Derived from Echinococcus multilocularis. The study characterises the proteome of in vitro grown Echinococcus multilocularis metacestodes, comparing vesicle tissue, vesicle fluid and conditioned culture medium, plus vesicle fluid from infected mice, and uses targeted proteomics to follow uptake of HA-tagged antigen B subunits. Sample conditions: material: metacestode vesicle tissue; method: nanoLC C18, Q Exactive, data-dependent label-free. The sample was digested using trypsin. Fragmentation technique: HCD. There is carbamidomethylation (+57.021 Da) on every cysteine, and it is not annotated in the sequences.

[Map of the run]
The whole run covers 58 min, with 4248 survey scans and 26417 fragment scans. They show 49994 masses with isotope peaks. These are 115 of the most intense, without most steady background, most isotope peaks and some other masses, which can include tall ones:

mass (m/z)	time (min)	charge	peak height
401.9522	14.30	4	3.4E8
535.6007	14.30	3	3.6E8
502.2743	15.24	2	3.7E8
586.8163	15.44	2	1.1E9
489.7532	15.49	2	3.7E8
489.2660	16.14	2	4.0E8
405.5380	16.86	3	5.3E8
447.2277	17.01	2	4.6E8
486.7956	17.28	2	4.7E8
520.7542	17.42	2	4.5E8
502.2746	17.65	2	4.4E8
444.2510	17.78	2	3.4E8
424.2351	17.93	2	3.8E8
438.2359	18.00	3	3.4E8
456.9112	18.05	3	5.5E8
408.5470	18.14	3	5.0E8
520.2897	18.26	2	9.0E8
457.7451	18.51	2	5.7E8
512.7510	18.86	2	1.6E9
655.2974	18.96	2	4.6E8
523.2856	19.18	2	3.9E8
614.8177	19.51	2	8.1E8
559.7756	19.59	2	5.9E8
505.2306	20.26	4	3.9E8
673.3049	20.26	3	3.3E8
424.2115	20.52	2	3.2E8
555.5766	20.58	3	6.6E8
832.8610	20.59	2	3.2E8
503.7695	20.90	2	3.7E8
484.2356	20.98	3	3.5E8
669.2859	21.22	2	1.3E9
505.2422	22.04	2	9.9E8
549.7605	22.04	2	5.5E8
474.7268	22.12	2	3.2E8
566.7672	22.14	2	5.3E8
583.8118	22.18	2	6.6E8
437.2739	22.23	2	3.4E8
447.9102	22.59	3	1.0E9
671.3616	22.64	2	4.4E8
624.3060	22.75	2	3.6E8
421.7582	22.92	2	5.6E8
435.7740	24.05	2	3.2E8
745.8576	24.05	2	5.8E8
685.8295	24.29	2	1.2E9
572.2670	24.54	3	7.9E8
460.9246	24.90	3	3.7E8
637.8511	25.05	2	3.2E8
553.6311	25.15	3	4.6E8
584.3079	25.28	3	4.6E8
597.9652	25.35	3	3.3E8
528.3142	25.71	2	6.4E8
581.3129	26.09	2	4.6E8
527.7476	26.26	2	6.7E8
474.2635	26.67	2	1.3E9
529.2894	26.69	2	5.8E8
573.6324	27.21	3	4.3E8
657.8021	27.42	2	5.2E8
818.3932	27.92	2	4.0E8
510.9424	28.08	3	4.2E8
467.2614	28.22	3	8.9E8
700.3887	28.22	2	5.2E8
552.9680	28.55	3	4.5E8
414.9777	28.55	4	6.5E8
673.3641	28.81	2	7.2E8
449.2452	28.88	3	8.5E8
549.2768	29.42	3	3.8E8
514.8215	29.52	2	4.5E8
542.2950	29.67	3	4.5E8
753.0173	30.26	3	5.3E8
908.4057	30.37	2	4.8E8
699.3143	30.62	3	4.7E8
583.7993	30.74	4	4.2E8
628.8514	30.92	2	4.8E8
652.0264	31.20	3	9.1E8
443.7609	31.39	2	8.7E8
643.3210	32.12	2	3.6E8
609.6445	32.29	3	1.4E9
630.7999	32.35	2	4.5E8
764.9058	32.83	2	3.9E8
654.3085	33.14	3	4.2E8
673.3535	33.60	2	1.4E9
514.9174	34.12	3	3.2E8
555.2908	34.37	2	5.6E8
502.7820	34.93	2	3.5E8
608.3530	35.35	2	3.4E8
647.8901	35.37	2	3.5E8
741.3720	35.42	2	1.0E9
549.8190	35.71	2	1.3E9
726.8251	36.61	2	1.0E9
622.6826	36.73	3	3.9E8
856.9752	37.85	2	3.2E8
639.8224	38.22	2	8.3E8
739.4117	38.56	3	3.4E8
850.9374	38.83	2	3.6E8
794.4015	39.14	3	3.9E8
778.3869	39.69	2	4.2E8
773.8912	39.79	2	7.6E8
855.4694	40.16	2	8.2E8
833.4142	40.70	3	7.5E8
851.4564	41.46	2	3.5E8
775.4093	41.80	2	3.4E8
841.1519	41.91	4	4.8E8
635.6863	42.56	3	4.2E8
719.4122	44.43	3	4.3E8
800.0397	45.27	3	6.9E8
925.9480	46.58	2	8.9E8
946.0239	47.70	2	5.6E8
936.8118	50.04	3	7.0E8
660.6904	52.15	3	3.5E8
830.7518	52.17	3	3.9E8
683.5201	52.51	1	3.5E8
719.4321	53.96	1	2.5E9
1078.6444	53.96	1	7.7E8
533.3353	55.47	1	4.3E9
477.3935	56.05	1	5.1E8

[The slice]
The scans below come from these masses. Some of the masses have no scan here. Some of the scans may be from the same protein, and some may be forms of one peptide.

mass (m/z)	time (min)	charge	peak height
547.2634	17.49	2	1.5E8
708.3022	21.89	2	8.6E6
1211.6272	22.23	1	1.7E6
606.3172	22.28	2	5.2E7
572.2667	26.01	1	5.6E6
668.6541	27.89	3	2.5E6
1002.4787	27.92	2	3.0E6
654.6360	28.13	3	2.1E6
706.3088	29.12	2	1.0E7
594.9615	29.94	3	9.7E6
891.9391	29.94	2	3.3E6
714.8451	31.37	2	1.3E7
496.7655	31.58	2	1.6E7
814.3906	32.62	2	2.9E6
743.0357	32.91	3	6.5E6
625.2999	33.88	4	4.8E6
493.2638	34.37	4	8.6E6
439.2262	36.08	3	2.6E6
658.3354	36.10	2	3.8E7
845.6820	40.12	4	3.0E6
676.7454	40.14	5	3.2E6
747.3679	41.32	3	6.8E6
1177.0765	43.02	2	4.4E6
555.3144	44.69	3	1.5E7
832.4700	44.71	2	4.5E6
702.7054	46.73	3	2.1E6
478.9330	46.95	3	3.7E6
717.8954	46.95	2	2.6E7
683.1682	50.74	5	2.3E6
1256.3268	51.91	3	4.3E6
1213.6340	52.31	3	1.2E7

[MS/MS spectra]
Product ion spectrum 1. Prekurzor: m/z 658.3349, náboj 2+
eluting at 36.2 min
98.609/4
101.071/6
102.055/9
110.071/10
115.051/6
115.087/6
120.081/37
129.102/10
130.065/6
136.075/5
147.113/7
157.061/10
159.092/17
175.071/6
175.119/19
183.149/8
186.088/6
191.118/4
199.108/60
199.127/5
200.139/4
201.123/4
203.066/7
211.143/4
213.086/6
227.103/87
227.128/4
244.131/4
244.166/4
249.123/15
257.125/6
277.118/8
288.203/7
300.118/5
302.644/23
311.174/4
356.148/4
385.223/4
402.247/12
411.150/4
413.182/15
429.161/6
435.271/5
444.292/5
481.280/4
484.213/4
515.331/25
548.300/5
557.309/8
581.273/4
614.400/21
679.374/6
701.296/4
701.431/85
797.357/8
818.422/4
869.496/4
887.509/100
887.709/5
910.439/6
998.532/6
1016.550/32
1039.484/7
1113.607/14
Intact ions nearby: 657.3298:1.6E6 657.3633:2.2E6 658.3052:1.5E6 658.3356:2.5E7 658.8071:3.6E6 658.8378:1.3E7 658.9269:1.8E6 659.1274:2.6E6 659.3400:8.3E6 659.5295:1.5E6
Ion assignments: y1 (175.119), y2 (288.203), y3 (402.247), y4 (515.331), y5 (614.400), y6 (701.431), y7 (887.509), y8 (1016.550), y9 (1113.607), y9(2+) (557.309), b2 (203.066), b3 (300.118), b4 (429.161), y3-17 (385.223), y7-18 (869.496), y9-18(2+) (548.300), b4-18 (411.150), a2 (175.071), internal-PE-28 (199.108), internal-DP (213.086), internal-PE (227.103), internal-PEW (413.182), E immonium (102.055), W immonium (159.092)
Likeliest peptide: SDPEWSVINLR
Match confidence: very high, 99%
From: UDP-glucose 4-epimerase (EmuJ_000984800, A0A068YIL7)

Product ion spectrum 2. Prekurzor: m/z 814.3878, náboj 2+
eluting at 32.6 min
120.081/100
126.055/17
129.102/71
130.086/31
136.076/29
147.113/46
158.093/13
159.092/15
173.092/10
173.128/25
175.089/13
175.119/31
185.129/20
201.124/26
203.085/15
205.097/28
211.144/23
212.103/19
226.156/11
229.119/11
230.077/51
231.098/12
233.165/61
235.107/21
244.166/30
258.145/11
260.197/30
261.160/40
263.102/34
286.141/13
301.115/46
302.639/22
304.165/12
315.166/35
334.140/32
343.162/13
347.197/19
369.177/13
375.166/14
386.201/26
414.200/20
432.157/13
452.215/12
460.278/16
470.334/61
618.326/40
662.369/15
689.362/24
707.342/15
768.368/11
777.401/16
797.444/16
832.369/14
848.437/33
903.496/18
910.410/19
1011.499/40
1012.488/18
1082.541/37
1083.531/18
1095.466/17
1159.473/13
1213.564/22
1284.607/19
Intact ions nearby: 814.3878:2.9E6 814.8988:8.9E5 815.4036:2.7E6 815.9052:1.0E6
Ion assignments: y1 (147.113), y3 (347.197), y4 (460.278), y6 (662.369), y7 (777.401), y8 (848.437), y9 (1011.499), y10 (1082.541), y11 (1213.564), y12 (1284.607), b3 (230.077), b4 (343.162), b5 (414.200), y1-18 (129.102), y1-17 (130.086), y2-18 (258.145), b9-18 (832.369), a4 (315.166), a5 (386.201), internal-GDI (286.141), Y immonium (136.076)
Likeliest peptide: GGDIAMAYADTTLAEK selected as M+1
Match confidence: very high, 99%
From: UDP-glucose 4-epimerase (EmuJ_000984800, A0A068YIL7)

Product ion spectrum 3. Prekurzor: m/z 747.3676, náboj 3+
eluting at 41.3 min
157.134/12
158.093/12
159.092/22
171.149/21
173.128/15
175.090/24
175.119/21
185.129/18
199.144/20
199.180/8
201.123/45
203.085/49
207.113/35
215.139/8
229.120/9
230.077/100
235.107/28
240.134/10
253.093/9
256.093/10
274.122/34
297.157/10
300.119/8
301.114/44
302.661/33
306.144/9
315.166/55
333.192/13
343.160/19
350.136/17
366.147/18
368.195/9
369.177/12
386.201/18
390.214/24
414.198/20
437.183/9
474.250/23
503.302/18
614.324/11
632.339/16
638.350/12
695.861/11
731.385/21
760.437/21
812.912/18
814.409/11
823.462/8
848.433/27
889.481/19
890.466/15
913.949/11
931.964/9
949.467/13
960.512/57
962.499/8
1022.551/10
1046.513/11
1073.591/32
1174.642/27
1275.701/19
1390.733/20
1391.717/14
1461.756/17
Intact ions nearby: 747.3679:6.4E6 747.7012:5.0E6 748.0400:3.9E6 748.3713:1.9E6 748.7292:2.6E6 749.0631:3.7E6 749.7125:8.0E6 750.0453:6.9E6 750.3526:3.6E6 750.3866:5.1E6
Ion assignments: y2 (333.192), y3 (390.214), y4 (503.302), y5 (632.339), y6 (760.437), y7 (889.481), y8 (960.512), y9 (1073.591), y10 (1174.642), y11 (1275.701), y11(2+) (638.350), y12 (1390.733), y12(2+) (695.861), y13 (1461.756), y13(2+) (731.385), y14(2+) (812.912), y15(2+) (848.433), y16(2+) (913.949), y17(2+) (949.467), b3 (230.077), b4 (343.160), b5 (414.198), y5-18 (614.324), a4 (315.166), a5 (386.201), internal-IA-28 (157.134), internal-AM-28 (175.090), internal-IA (185.129), internal-DI-28 (201.123), internal-AM (203.085), internal-AY-28 (207.113), internal-TL (215.139), internal-DI (229.120), internal-AY (235.107), internal-AMA (274.122), internal-AYA (306.144), internal-YAD (350.136), internal-MAY (366.147), internal-AMAY (437.183), W immonium (159.092)
Likeliest peptide: GGDIAMAYADTTLAEKELGWK
Match confidence: very high, 99%
From: UDP-glucose 4-epimerase (EmuJ_000984800, A0A068YIL7)

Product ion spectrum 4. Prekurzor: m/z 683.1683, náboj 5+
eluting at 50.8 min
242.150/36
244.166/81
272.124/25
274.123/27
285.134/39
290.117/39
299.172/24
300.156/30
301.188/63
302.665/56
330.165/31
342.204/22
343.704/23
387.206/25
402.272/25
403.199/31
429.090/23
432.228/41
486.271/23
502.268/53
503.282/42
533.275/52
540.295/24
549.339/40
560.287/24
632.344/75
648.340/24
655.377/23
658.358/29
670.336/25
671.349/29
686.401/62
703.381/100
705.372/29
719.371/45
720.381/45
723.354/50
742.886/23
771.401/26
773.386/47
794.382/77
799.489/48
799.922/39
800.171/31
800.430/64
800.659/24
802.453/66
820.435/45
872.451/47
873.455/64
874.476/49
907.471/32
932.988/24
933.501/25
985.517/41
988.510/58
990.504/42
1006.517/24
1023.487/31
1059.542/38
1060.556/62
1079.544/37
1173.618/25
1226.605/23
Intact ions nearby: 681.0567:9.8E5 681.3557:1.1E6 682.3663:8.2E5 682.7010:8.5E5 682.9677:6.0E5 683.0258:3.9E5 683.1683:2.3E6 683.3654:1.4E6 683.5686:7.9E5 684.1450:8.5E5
Ion assignments: y4 (402.272), y5 (549.339), y6 (686.401), y6(2+) (343.704), y7 (799.489), y15(2+) (932.988), y16(2+) (1006.517), b3 (330.165), b6 (671.349), b9 (985.517)
Likeliest peptide: TIDLLDKDALTSLFHEFKFDYVIHFAALK selected as M+1
Match confidence: high, 90%
From: UDP-glucose 4-epimerase (EmuJ_000984800, A0A068YIL7)

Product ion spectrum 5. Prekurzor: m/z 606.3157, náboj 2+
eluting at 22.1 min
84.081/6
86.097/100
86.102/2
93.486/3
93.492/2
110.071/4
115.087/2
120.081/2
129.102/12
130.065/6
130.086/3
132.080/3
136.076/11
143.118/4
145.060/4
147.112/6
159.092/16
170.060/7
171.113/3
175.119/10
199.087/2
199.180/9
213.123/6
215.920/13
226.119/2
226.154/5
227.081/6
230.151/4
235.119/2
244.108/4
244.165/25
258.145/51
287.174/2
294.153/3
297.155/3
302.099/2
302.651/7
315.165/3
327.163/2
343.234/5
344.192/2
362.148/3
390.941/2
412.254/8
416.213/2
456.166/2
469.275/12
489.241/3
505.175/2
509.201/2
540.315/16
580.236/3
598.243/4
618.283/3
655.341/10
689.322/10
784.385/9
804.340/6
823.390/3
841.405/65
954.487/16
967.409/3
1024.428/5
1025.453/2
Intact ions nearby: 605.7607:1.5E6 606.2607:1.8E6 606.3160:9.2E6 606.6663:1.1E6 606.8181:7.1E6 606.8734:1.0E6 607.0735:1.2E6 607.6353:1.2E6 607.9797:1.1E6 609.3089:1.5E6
Ion assignments: y1 (147.112), y2 (244.165), y4 (412.254), y5 (469.275), y6 (540.315), y7 (655.341), y8 (784.385), y9 (841.405), y10 (954.487), b2 (145.060), b3 (258.145), y1-18 (129.102), y1-17 (130.086), y2-18 (226.154), y9-18 (823.390), a3 (230.151), internal-GL-28 (143.118), internal-GL (171.113), internal-AGP (226.119), internal-AGPA (297.155), internal-GED (302.099), K-17 immonium (84.081), L/I immonium (86.097)
Likeliest peptide: SGLIGEDAGPAPK
Match confidence: very high, 99%
From: UDP-glucose 4-epimerase (EmuJ_000984800, A0A068YIL7)

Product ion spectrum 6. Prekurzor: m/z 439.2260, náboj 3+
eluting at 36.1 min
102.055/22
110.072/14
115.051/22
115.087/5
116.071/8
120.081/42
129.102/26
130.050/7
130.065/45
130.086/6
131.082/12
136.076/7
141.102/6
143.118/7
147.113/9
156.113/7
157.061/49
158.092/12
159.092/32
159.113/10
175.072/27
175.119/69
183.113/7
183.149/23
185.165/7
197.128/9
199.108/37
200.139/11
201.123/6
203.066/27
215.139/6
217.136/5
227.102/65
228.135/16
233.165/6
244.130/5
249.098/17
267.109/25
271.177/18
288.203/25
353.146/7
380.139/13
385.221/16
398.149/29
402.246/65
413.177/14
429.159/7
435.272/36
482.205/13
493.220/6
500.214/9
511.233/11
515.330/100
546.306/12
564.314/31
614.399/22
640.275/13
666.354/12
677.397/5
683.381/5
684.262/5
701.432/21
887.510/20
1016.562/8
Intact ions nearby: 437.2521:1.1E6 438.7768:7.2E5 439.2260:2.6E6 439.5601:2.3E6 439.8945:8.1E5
Same neutral mass as scan 1, in a different charge state and at about the same time. The peaks in common include scan 1's b4, y1, y2, y3, y4, y5, y6 and y7.
Ion assignments: y1 (175.119), y2 (288.203), y3 (402.246), y4 (515.330), y5 (614.399), y6 (701.432), y7 (887.510), b2 (203.066), b4 (429.159), y1-17 (158.092), y2-17 (271.177), y3-17 (385.221), b6-18 (684.262), a2 (175.072), internal-PEWS (500.214), E immonium (102.055), W immonium (159.092)
Likeliest peptide: SDPEWSVINLR
Match confidence: very high, 99%
From: UDP-glucose 4-epimerase (EmuJ_000984800, A0A068YIL7)
Another precursor seems to contribute: EHMLEIEFLR (3+), giving b2 (267.109), b3 (398.149), y3 (435.272), b4 (511.233), y4 (564.314), b5 (640.275), y5 (677.397)

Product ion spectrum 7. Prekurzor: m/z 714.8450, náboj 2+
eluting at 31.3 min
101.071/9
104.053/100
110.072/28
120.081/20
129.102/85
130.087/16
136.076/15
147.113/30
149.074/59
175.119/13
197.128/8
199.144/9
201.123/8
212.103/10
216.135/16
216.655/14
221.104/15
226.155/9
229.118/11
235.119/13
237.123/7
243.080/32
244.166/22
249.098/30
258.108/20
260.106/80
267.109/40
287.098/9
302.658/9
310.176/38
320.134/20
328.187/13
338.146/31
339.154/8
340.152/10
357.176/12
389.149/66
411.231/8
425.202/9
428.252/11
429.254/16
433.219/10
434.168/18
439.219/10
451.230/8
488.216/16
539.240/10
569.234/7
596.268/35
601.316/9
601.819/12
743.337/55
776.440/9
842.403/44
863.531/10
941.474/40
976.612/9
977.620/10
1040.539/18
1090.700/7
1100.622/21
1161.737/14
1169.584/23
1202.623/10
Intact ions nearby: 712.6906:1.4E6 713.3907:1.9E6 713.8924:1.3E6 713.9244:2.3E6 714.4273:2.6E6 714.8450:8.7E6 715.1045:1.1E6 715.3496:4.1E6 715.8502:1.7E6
Ion assignments: y1 (147.113), y2 (310.176), y3 (425.202), y5 (596.268), y6 (743.337), y7 (842.403), y8 (941.474), y9 (1040.539), y10 (1169.584), b2 (260.106), b3 (389.149), b4 (488.216), y1-18 (129.102), y1-17 (130.087), b2-17 (243.080), internal-VV (199.144), internal-EV-28 (201.123), internal-EV (229.118), internal-QE (258.108), internal-GND (287.098), internal-EVV (328.187), internal-QEV (357.176), internal-FGND (434.168), Q immonium (101.071), M immonium (104.053), F immonium (120.081), Y immonium (136.076)
Likeliest peptide: MQEVVVFGNDYK
Match confidence: very high, 99%
From: UDP-glucose 4-epimerase (EmuJ_000984800, A0A068YIL7)

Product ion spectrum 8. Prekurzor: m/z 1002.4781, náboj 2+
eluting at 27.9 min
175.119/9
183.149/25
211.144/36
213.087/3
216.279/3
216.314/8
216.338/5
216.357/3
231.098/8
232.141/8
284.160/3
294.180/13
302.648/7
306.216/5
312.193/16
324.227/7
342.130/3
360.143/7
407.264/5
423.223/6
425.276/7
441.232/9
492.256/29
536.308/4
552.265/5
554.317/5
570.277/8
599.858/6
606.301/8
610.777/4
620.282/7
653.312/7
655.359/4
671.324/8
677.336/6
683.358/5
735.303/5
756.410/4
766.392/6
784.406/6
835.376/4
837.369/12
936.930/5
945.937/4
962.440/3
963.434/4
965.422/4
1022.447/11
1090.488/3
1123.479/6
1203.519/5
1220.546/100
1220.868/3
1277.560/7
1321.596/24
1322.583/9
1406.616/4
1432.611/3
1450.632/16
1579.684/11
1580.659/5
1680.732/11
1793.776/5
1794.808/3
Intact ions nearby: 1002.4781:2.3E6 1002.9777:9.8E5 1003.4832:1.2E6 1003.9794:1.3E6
Ion assignments: y1 (175.119), y2 (232.141), y4 (492.256), y5 (606.301), y6 (677.336), y7 (837.369), y8 (965.422), y9 (1022.447), y10 (1123.479), y11 (1220.546), y11(2+) (610.777), y12 (1321.596), y13 (1450.632), y14 (1579.684), y15 (1680.732), y17(2+) (945.937), b2 (211.144), b3 (324.227), b4 (425.276), b5 (554.317), b6 (683.358), b7 (784.406), y11-17 (1203.519), y13-18 (1432.611), y17-18(2+) (936.930), b3-18 (306.216), b4-18 (407.264), b5-18 (536.308), b7-18 (766.392), a2 (183.149), a7 (756.410), internal-TE-18 (213.087), internal-TE (231.098), internal-PLT-18 (294.180), internal-PLT (312.193), internal-TEE-18 (342.130), internal-TEE (360.143), internal-PLTE (441.232), internal-PLTEE (570.277), internal-PLTEET (671.324)
Likeliest peptide: LPLTEETPTGQCANPYGR
Match confidence: very high, 99%
From: UDP-glucose 4-epimerase (EmuJ_000984800, A0A068YIL7)

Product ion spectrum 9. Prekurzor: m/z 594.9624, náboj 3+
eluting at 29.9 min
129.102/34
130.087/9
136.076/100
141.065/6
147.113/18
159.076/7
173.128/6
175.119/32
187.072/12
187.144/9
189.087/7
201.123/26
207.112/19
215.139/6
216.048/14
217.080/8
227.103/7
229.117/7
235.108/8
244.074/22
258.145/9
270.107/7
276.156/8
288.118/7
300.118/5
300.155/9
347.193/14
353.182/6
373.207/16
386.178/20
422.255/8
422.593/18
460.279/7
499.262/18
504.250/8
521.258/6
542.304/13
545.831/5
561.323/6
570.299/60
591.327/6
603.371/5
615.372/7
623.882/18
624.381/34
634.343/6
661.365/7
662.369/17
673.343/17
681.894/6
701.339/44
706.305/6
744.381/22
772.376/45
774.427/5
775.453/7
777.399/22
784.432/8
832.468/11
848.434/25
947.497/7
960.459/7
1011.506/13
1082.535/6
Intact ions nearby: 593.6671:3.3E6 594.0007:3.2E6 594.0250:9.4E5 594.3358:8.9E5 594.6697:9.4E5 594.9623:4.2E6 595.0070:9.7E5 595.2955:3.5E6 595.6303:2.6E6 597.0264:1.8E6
Ion assignments: y1 (147.113), y2 (276.156), y3 (347.193), y4 (460.279), y5 (561.323), y6 (662.369), y7 (777.399), y8 (848.434), y9 (1011.506), y10 (1082.535), b4 (386.178), b5 (499.262), b6 (570.299), b7 (701.339), b8 (772.376), y1-18 (129.102), y1-17 (130.087), y2-18 (258.145), a6 (542.304), a7 (673.343), a8 (744.381), internal-AD-28 (159.076), internal-AD (187.072), internal-TL-28 (187.144), internal-DT-28 (189.087), internal-DI-28 (201.123), internal-AY-28 (207.112), internal-TL (215.139), internal-DT (217.080), internal-DI (229.117), internal-AY (235.108), internal-ADT-18 (270.107), internal-ADT (288.118), internal-DIA (300.155), Y immonium (136.076)
Likeliest peptide: RGGDIAMAYADTTLAEK
Match confidence: very high, 99%
From: UDP-glucose 4-epimerase (EmuJ_000984800, A0A068YIL7)

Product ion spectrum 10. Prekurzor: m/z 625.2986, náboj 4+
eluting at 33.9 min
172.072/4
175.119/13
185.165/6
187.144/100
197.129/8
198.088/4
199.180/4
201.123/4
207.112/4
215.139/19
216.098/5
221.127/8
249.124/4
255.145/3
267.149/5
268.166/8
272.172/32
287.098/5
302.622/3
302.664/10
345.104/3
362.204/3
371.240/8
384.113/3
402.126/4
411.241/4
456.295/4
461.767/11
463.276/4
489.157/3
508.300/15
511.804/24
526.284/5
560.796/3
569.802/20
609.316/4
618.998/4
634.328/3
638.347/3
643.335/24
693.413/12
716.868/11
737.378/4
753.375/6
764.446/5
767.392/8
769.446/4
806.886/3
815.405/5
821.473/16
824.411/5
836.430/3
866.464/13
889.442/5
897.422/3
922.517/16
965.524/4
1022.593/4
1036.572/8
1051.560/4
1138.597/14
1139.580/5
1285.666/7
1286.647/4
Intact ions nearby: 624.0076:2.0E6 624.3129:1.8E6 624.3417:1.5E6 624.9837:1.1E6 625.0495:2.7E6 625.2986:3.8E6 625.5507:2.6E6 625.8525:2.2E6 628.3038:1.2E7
Ion assignments: nothing assigned
Likeliest peptide: none found

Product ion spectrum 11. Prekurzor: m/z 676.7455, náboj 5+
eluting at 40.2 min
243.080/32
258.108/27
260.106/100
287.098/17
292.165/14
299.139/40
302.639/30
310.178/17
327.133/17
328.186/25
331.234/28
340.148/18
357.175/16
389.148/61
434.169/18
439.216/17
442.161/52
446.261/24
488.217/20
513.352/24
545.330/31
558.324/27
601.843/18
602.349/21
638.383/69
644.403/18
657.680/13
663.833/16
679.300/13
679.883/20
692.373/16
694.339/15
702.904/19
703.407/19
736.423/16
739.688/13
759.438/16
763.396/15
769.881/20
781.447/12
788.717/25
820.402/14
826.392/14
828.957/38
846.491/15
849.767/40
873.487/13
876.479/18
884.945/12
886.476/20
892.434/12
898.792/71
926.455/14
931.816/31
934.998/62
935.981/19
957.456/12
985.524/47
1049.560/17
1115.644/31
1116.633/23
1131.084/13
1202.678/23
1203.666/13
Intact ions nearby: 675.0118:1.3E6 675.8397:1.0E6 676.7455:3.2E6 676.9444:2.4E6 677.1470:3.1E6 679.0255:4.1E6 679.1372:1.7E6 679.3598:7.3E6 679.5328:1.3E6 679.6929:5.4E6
Against scan 7, this peptide measures about 1951.02 Da heavier. Recurring here: scan 7's b2, b3 and b4.
Ion assignments: y3 (331.234), y4 (446.261), y5 (545.330), y6 (644.403), y7 (781.447), y15(2+) (828.957), y16(2+) (886.476), y17(2+) (934.998), y18(2+) (985.524), y19(2+) (1049.560), y20(2+) (1131.084), y23(3+) (849.767), y24(3+) (898.792), y25(3+) (931.816), b2 (260.106), b3 (389.148), b4 (488.217), b2-17 (243.080), internal-QE (258.108), internal-GND (287.098), internal-YK (292.165), internal-EVV-18 (310.178), internal-EVV (328.186), internal-QEV (357.175), internal-FGND (434.169)
Likeliest peptide: MQEVVVFGNDYKTPDGTGIRDYIHVVDLAK
Match confidence: very high, 99%
From: UDP-glucose 4-epimerase (EmuJ_000984800, A0A068YIL7)

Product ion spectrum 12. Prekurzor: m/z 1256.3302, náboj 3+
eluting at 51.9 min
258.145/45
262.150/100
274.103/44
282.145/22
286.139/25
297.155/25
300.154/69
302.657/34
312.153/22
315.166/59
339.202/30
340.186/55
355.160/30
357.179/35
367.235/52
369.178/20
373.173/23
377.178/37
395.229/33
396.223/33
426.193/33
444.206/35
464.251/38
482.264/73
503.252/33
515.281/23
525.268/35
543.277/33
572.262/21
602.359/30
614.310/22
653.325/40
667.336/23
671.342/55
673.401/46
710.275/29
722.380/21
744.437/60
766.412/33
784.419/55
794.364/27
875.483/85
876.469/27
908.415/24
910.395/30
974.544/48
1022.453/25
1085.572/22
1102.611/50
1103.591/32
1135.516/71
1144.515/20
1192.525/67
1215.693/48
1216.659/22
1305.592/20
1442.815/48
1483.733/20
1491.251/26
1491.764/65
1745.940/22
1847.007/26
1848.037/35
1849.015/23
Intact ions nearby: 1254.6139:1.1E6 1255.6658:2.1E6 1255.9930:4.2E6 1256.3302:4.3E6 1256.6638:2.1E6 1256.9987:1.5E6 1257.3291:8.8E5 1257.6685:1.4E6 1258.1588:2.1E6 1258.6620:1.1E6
Ion assignments: y5 (602.359), y6 (673.401), y7 (744.437), y8 (875.483), y9 (974.544), y10 (1102.611), y11 (1215.693), y13 (1442.815), y16 (1745.940), y17 (1847.007), b4 (357.179), b5 (444.206), b6 (543.277), b7 (671.342), b8 (784.419), y10-17 (1085.572), b5-18 (426.193), b6-18 (525.268), b7-18 (653.325), b8-18 (766.412), a6 (515.281), internal-GES (274.103), internal-VGE (286.139), internal-SVQ-18 (297.155), internal-SVQ (315.166), internal-QIP (339.202), internal-PLE (340.186), internal-VGES (373.173), internal-PLEY (503.252)
Likeliest peptide: AVGESVQIPLEYYQNNITGFVNLLQVMAANNVKK selected as M+2
Match confidence: low, 50%
Alternatives: AVGESVQIPLEYYQN[Deamidated]NITGFVNLLQVMAANNVKK selected as M+1 (very low, 15%); AVGESVQIPLEYYQNN[Deamidated]ITGFVNLLQVMAANNVKK selected as M+1 (very low, 15%)
The extra dalton could be deamidation or an isotope peak.
From: UDP-glucose 4-epimerase (EmuJ_000984800, A0A068YIL7)

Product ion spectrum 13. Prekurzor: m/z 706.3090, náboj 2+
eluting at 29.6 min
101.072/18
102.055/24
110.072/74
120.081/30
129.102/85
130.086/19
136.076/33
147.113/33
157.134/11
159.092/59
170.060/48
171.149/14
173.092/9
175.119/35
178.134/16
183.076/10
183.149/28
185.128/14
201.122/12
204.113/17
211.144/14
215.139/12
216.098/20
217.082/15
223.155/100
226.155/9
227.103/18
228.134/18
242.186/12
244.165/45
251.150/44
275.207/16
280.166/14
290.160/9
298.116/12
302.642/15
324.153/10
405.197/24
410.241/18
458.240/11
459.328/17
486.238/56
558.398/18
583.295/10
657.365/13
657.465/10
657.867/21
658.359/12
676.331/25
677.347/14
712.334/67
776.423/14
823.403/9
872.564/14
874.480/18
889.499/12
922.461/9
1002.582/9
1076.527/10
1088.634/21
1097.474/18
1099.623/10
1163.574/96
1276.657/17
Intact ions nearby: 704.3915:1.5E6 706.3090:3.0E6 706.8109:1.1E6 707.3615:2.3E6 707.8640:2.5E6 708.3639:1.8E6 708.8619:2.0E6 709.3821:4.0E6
Ion assignments: y1 (147.113), y2 (244.165), y6 (676.331), y7 (823.403), y9 (1097.474), y1-18 (129.102), y1-17 (130.086), y2-18 (226.155), b2-17 (298.116), Q immonium (101.072), F immonium (120.081), Y immonium (136.076), W immonium (159.092)
Likeliest peptide: WQCNFPDGYPK
Match confidence: very high, 99%
From: UDP-glucose 4-epimerase (EmuJ_000984800, A0A068YIL7)

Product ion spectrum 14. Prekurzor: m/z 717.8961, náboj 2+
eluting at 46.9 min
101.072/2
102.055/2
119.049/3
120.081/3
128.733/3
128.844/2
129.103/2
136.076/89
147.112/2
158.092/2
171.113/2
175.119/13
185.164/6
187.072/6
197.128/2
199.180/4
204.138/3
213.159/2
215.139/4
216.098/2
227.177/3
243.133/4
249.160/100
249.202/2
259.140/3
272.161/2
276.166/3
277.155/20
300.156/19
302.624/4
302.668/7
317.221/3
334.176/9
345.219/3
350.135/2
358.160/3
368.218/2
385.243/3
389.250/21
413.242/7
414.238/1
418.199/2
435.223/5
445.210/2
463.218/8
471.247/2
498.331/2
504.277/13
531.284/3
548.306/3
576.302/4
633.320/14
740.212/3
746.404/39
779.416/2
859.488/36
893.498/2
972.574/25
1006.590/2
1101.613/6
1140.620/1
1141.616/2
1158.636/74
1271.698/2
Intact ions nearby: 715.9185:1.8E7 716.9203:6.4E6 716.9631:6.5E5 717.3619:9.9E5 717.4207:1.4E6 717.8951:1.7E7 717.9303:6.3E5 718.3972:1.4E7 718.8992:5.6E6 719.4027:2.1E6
Ion assignments: y1 (175.119), y2 (276.166), y3 (389.250), y4 (504.277), y5 (633.320), y6 (746.404), y7 (859.488), y8 (972.574), y9 (1101.613), y10 (1158.636), b2 (277.155), b3 (334.176), b4 (463.218), b5 (576.302), y1-17 (158.092), y10-18 (1140.620), b4-18 (445.210), b10-18 (1141.616), a2 (249.160), a4 (435.223), a5 (548.306), internal-IG (171.113), internal-GE (187.072), internal-LT-18 (197.128), internal-LI-28 (199.180), internal-LT (215.139), internal-LI (227.177), internal-EL (243.133), internal-IGE (300.156), internal-LED (358.160), internal-IGEL (413.242), internal-ILED (471.247), E immonium (102.055), Y immonium (136.076)
Likeliest peptide: YIGELILEDLTR
Match confidence: very high, 99%
From: UDP-glucose 4-epimerase (EmuJ_000984800, A0A068YIL7)

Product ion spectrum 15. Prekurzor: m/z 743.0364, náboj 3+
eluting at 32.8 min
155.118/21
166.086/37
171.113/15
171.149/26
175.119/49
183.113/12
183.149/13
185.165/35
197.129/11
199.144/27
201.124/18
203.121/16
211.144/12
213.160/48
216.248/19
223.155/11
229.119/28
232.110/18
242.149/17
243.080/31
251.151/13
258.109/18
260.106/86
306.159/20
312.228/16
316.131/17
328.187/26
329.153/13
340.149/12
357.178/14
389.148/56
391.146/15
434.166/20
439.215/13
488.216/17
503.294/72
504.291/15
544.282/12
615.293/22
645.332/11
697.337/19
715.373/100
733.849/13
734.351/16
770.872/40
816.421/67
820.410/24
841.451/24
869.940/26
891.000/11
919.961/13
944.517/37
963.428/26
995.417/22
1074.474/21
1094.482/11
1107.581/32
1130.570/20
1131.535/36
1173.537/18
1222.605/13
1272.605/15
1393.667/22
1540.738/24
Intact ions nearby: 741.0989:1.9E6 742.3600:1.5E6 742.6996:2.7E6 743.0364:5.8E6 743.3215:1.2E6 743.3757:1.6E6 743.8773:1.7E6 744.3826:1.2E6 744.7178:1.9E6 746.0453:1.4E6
Ion assignments: y1 (175.119), y5 (503.294), y7 (715.373), y8 (816.421), y9 (944.517), y10 (1107.581), y11 (1222.605), y13 (1393.667), y13(2+) (697.337), y14 (1540.738), y14(2+) (770.872), y15(2+) (820.410), y16(2+) (869.940), b2 (260.106), b3 (389.148), b4 (488.216), b2-17 (243.080), a2 (232.110), internal-GI (171.113), internal-VV-28 (171.149), internal-VV (199.144), internal-EV-28 (201.124), internal-EV (229.119), internal-QE (258.109), internal-EVV (328.187), internal-QEV (357.178), internal-FGND (434.166)
Likeliest peptide: MQEVVVFGNDYKTPDGTGIR selected as M+1
Match confidence: very high, 99%
From: UDP-glucose 4-epimerase (EmuJ_000984800, A0A068YIL7)

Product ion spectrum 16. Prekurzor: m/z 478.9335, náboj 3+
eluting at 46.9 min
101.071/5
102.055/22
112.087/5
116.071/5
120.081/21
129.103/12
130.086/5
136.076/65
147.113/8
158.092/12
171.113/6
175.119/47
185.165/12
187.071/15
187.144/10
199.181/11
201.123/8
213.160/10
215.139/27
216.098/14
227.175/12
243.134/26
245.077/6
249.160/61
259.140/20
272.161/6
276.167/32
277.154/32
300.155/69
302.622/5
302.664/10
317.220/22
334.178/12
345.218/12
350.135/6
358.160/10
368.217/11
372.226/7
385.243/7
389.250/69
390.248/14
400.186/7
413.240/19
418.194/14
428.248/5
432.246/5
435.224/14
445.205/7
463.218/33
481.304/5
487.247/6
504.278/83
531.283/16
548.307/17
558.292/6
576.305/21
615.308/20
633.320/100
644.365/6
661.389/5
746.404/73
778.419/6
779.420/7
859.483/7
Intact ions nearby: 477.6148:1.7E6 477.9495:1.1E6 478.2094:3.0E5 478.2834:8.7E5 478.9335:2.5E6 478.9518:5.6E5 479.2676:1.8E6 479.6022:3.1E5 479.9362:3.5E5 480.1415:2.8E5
Same neutral mass as scan 14, in a different charge state and at about the same time. The peaks in common include that scan's b5, y1, y2, y3, y4, y5, y6 and y7.
Ion assignments: y1 (175.119), y2 (276.167), y3 (389.250), y4 (504.278), y5 (633.320), y6 (746.404), y7 (859.483), b2 (277.154), b3 (334.178), b4 (463.218), b5 (576.305), y1-17 (158.092), y3-17 (372.226), y4-17 (487.247), y5-18 (615.308), b2-18 (259.140), b4-18 (445.205), b5-18 (558.292), a2 (249.160), a4 (435.224), a5 (548.307), internal-IG (171.113), internal-GE (187.071), internal-LT-28 (187.144), internal-LI-28 (199.181), internal-LT (215.139), internal-LI (227.175), internal-EL (243.134), internal-ED (245.077), internal-IGE (300.155), internal-LED (358.160), internal-IGEL (413.240), E immonium (102.055), R-17 immonium (112.087), Y immonium (136.076)
Likeliest peptide: YIGELILEDLTR
Match confidence: very high, 99%
From: UDP-glucose 4-epimerase (EmuJ_000984800, A0A068YIL7)

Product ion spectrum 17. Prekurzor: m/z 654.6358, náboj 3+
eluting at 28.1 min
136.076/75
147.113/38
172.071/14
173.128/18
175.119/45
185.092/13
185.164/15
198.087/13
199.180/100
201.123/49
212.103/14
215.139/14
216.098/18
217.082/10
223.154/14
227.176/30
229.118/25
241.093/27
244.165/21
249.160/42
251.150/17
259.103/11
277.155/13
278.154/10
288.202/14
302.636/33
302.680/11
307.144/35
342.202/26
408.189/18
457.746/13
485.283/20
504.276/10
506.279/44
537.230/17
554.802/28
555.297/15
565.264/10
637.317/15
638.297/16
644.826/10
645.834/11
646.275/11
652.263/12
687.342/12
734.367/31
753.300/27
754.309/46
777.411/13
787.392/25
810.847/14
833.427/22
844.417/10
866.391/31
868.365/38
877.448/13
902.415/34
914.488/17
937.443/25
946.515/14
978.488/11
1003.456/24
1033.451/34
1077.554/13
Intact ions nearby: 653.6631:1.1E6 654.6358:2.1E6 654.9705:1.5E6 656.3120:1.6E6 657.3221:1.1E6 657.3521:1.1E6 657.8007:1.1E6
Ion assignments: y1 (147.113), y2 (307.144), y3 (408.189), y4 (537.230), y5 (652.263), y6 (753.300), y7 (866.391), y8 (1003.456), y10(2+) (646.275), y12(2+) (754.309), y13(2+) (810.847), y14(2+) (868.365), b2 (227.176), b3 (342.202), a2 (199.180)
Likeliest peptide: ILDLSECQHLTDETCK
Match confidence: very high, 99%
From: Fbxl20 (EmuJ_000867700, A0A068YCQ4)

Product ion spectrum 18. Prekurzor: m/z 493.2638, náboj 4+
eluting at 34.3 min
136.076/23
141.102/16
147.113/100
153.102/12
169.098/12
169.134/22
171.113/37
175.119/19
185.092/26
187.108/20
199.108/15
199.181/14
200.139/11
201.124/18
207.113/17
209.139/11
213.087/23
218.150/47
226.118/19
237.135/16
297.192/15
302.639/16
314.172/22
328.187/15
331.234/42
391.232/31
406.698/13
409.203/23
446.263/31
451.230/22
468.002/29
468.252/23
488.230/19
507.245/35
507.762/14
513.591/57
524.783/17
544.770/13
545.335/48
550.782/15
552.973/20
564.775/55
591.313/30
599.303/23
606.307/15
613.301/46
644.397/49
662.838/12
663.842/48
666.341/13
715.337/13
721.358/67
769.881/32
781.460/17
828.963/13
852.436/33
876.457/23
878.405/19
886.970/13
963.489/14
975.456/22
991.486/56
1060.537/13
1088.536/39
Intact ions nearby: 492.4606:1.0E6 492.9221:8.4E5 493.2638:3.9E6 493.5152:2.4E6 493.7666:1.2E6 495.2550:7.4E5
Compared with scan 11, this peptide measures about 1409.67 Da lighter. Recurring here: scan 11's y3, y4, y5, y6, y7 and y15(2+).
Ion assignments: y1 (147.113), y2 (218.150), y3 (331.234), y4 (446.263), y5 (545.335), y6 (644.397), y7 (781.460), y7(2+) (391.232), y15(2+) (828.963), y15(3+) (552.973), y16(3+) (591.313), y17(4+) (468.002), b2 (199.108), y2-18 (200.139), y2-17 (201.124), a2 (171.113), internal-VVD (314.172), internal-VDL (328.187), internal-HVVD (451.230), Y immonium (136.076), y17(4+) isotope (468.252)
Likeliest peptide: TPDGTGIRDYIHVVDLAK
Match confidence: very high, 99%
From: UDP-glucose 4-epimerase (EmuJ_000984800, A0A068YIL7)

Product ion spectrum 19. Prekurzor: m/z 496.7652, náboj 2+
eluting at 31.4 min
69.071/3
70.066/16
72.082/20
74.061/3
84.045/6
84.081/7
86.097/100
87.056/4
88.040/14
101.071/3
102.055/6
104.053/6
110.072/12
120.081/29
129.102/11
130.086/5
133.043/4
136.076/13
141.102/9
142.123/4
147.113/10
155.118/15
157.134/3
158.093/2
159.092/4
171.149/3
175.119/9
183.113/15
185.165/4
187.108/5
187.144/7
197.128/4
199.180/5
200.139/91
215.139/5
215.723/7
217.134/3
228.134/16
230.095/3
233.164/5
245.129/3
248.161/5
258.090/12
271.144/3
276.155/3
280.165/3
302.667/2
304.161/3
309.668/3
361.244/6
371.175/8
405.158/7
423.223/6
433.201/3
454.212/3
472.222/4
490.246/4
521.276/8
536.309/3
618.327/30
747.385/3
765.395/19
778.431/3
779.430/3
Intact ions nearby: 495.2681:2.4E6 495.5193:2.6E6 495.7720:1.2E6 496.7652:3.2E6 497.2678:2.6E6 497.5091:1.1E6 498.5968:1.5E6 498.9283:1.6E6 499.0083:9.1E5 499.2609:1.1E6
Ion assignments: y1 (147.113), y2 (248.161), y3 (361.244), y4 (521.276), y5 (618.327), y5(2+) (309.668), y6 (765.395), b2 (228.134), y1-18 (129.102), y1-17 (130.086), y6-18 (747.385), a1 (87.056), a2 (200.139), internal-LT-28 (187.144), internal-LT-18 (197.128), internal-LT (215.139), internal-FP-28 (217.134), internal-PC-28 (230.095), internal-FP (245.129), internal-PC (258.090), internal-PCL (371.175), internal-FPC (405.158), internal-PCLT (472.222), P immonium (70.066), T immonium (74.061), K-17 immonium (84.081), L/I immonium (86.097), F immonium (120.081), C(cam) immonium (133.043)
Likeliest peptide: NIFPCLTK
Match confidence: very high, 99%
From: UDP-glucose 4-epimerase (EmuJ_000984800, A0A068YIL7)

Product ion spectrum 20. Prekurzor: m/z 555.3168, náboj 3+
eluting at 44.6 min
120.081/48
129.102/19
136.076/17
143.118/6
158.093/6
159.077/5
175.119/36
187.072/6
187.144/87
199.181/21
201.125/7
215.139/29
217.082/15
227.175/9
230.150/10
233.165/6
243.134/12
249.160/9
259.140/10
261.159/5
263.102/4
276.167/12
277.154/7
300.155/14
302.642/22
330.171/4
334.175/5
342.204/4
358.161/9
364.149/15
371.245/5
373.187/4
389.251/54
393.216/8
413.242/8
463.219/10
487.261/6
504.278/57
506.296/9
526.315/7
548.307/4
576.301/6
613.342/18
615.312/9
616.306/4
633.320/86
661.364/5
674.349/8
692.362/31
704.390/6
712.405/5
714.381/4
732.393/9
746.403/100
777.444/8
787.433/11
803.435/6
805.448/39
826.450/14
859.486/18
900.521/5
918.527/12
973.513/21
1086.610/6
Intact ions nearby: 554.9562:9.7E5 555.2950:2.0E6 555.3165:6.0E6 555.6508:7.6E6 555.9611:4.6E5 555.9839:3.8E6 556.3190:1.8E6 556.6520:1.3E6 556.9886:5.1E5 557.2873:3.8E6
Relative to scan 16, this peptide measures about 229.15 Da heavier. Recurring here: scan 16's y1, y2, y3, y4, y5, y6 and y7. Moved by the same mass: that scan's b2 to 506.296 (b4 here), b4 to 692.362 (b6 here), b5 to 805.448 (b7 here).
Ion assignments: y1 (175.119), y2 (276.167), y3 (389.251), y4 (504.278), y5 (633.320), y6 (746.403), y7 (859.486), b2 (230.150), b3 (393.216), b4 (506.296), b6 (692.362), b7 (805.448), b8 (918.527), y1-17 (158.093), y2-17 (259.140), y3-18 (371.245), y5-18 (615.312), b6-18 (674.349), b7-18 (787.433), b8-18 (900.521), internal-GE-28 (159.077), internal-GE (187.072), internal-LI-28 (199.181), internal-LI (227.175), internal-EL (243.134), internal-YI-28 (249.160), internal-YI (277.154), internal-IGE (300.155), internal-YIG (334.175), internal-LED (358.161), internal-IGEL (413.242), internal-YIGE (463.219), Y immonium (136.076)
Likeliest peptide: TKYIGELILEDLTR
Match confidence: high, 90%
From: UDP-glucose 4-epimerase (EmuJ_000984800, A0A068YIL7)
Another precursor seems to contribute: TITDFLFNVSHTLR (3+), giving b2 (215.139), y5 (613.342), y6 (712.405), y7 (826.450), y9 (1086.610)

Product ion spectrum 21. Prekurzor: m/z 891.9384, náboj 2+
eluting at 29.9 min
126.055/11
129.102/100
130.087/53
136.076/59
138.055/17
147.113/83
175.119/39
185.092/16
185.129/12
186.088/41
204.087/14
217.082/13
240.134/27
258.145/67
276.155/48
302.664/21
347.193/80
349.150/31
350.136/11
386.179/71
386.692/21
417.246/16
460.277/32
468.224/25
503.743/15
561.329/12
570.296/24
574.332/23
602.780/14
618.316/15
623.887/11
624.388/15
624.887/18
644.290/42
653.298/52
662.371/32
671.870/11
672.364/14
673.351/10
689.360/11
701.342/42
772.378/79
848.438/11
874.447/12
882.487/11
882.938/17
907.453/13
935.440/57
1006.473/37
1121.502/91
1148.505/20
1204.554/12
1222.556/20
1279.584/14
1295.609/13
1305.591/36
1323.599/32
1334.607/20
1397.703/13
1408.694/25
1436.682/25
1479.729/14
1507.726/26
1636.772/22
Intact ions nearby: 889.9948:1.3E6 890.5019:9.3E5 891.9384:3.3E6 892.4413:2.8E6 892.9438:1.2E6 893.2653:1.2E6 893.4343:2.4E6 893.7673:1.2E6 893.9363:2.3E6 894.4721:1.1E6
The same neutral mass as scan 9, at another charge and at about the same time. The peaks in common include scan 9's b8, y1, y2, y3, y4, y5, y6 and y8.
Ion assignments: y1 (147.113), y2 (276.155), y3 (347.193), y4 (460.277), y5 (561.329), y6 (662.371), y8 (848.438), y13 (1397.703), b4 (386.179), b6 (570.296), b7 (701.342), b8 (772.378), b8(2+) (386.692), b9 (935.440), b9(2+) (468.224), b10 (1006.473), b10(2+) (503.743), b11 (1121.502), b12 (1222.556), b13 (1323.599), b14 (1436.682), b15 (1507.726), b16 (1636.772), y1-18 (129.102), y1-17 (130.087), y2-18 (258.145), b12-18 (1204.554), b12-18(2+) (602.780), b13-18 (1305.591), b13-18(2+) (653.298), a13 (1295.609), a14 (1408.694), a15 (1479.729), parent-18(2+) (882.938), internal-IA (185.129), internal-DT (217.082), internal-YAD (350.136), Y immonium (136.076)
Likeliest peptide: RGGDIAMAYADTTLAEK
Match confidence: very high, 99%
From: UDP-glucose 4-epimerase (EmuJ_000984800, A0A068YIL7)

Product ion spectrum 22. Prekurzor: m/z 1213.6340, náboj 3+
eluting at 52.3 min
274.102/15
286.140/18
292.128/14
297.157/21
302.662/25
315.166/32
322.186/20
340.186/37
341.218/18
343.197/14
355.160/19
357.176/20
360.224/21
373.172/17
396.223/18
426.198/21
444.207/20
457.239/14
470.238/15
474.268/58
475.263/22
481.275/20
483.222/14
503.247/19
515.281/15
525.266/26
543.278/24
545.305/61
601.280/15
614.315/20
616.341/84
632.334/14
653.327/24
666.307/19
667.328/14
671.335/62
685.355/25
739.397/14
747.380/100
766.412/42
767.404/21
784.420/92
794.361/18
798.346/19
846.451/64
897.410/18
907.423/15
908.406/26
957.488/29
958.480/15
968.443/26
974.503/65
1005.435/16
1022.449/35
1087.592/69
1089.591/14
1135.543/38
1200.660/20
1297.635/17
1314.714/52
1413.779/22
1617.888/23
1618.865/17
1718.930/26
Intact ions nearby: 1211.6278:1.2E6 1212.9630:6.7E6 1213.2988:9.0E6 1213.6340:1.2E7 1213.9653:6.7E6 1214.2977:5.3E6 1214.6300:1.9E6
Ion assignments: y3 (360.224), y4 (474.268), y5 (545.305), y6 (616.341), y7 (747.380), y8 (846.451), y9 (974.503), y10 (1087.592), y12 (1314.714), y13 (1413.779), y15 (1617.888), y16 (1718.930), b4 (357.176), b5 (444.207), b6 (543.278), b7 (671.335), b8 (784.420), y3-17 (343.197), y4-17 (457.239), y9-17 (957.488), b5-18 (426.198), b6-18 (525.266), b7-18 (653.327), b8-18 (766.412), a6 (515.281), internal-GES (274.102), internal-VGE (286.140), internal-YQ (292.128), internal-SVQ-18 (297.157), internal-SVQ (315.166), internal-PLE (340.186), internal-VQI (341.218), internal-VGES (373.172), internal-QNNI (470.238), internal-PLEY (503.247)
Likeliest peptide: AVGESVQIPLEYYQNNITGFVNLLQVMAANNVK selected as M+2
Match confidence: high, 95%
From: UDP-glucose 4-epimerase (EmuJ_000984800, A0A068YIL7)

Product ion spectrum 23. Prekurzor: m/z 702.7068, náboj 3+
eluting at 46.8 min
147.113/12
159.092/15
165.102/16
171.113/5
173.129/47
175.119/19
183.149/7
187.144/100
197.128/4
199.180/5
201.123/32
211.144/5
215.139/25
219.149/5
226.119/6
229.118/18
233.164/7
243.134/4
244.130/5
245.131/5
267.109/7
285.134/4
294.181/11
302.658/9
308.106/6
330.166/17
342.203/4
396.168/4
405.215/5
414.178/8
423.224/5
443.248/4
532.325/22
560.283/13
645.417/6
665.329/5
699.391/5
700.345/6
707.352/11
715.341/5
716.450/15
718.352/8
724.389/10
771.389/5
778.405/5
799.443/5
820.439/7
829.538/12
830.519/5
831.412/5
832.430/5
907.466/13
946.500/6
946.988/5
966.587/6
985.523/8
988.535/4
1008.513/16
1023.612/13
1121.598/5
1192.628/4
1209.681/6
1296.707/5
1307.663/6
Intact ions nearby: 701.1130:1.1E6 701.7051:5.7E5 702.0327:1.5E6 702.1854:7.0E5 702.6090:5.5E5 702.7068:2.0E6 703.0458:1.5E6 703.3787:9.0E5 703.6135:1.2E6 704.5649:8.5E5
Ion assignments: y1 (147.113), y2 (294.181), y3 (423.224), y4 (560.283), y5 (707.352), y6 (820.439), y7 (907.466), y8 (1008.513), y9 (1121.598), y10 (1192.628), y11 (1307.663), y14(2+) (832.430), y16(2+) (946.500), b2 (215.139), b3 (330.166), b4 (443.248), b9 (985.523), y3-18 (405.215), b2-18 (197.128), a2 (187.144), internal-SL-28 (173.129), internal-SL (201.123), internal-ID (229.118), internal-DK (244.130), internal-HE (267.109), internal-FH (285.134), internal-IDL (342.203), internal-FHE-18 (396.168), internal-FHE (414.178)
Likeliest peptide: TIDLLDKDALTSLFHEFK
Match confidence: very high, 99%
From: UDP-glucose 4-epimerase (EmuJ_000984800, A0A068YIL7)

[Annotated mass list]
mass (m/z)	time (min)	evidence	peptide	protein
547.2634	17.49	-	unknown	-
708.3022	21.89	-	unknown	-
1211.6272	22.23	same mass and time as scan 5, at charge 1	SGLIGEDAGPAPK	UDP-glucose 4-epimerase (A0A068YIL7)
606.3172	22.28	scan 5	SGLIGEDAGPAPK	UDP-glucose 4-epimerase (A0A068YIL7)
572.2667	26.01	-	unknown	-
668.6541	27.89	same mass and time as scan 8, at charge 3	LPLTEETPTGQCANPYGR	UDP-glucose 4-epimerase (A0A068YIL7)
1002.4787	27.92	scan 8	LPLTEETPTGQCANPYGR	UDP-glucose 4-epimerase (A0A068YIL7)
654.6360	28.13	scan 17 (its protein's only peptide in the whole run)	ILDLSECQHLTDETCK	Fbxl20 (A0A068YCQ4) (rests on one peptide)
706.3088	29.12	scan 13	WQCNFPDGYPK	UDP-glucose 4-epimerase (A0A068YIL7)
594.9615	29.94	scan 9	RGGDIAMAYADTTLAEK	UDP-glucose 4-epimerase (A0A068YIL7)
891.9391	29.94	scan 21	RGGDIAMAYADTTLAEK	UDP-glucose 4-epimerase (A0A068YIL7)
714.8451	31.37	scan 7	MQEVVVFGNDYK	UDP-glucose 4-epimerase (A0A068YIL7)
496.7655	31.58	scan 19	NIFPCLTK	UDP-glucose 4-epimerase (A0A068YIL7)
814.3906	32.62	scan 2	GGDIAMAYADTTLAEK selected as M+1	UDP-glucose 4-epimerase (A0A068YIL7)
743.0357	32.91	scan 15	MQEVVVFGNDYKTPDGTGIR selected as M+1	UDP-glucose 4-epimerase (A0A068YIL7)
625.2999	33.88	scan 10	unknown	-
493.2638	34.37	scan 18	TPDGTGIRDYIHVVDLAK	UDP-glucose 4-epimerase (A0A068YIL7)
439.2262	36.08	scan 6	SDPEWSVINLR	UDP-glucose 4-epimerase (A0A068YIL7)
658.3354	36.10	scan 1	SDPEWSVINLR	UDP-glucose 4-epimerase (A0A068YIL7)
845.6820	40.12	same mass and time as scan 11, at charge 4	MQEVVVFGNDYKTPDGTGIRDYIHVVDLAK	UDP-glucose 4-epimerase (A0A068YIL7)
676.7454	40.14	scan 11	MQEVVVFGNDYKTPDGTGIRDYIHVVDLAK	UDP-glucose 4-epimerase (A0A068YIL7)
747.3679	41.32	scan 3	GGDIAMAYADTTLAEKELGWK	UDP-glucose 4-epimerase (A0A068YIL7)
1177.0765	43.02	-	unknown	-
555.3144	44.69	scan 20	TKYIGELILEDLTR	UDP-glucose 4-epimerase (A0A068YIL7)
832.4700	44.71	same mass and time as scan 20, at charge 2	TKYIGELILEDLTR	UDP-glucose 4-epimerase (A0A068YIL7)
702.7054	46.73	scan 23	TIDLLDKDALTSLFHEFK	UDP-glucose 4-epimerase (A0A068YIL7)
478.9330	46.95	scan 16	YIGELILEDLTR	UDP-glucose 4-epimerase (A0A068YIL7)
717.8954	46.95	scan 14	YIGELILEDLTR	UDP-glucose 4-epimerase (A0A068YIL7)
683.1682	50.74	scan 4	TIDLLDKDALTSLFHEFKFDYVIHFAALK selected as M+1	UDP-glucose 4-epimerase (A0A068YIL7)
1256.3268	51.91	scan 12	AVGESVQIPLEYYQNNITGFVNLLQVMAANNVKK selected as M+2 (uncertain)	UDP-glucose 4-epimerase (A0A068YIL7)
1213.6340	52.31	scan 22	AVGESVQIPLEYYQNNITGFVNLLQVMAANNVK selected as M+2	UDP-glucose 4-epimerase (A0A068YIL7)

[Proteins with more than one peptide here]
- Scans 1, 2, 3, 4, 5, 6, 7, 8, 9, 11, 12, 13, 14, 15, 16, 18, 19, 20, 21, 22 and 23: 18 peptides of UDP-glucose 4-epimerase (EmuJ_000984800, A0A068YIL7). These scans cover residues 63-125, 141-183, 193-213, 219-248, 299-320 and 335-345 of its 351 residues.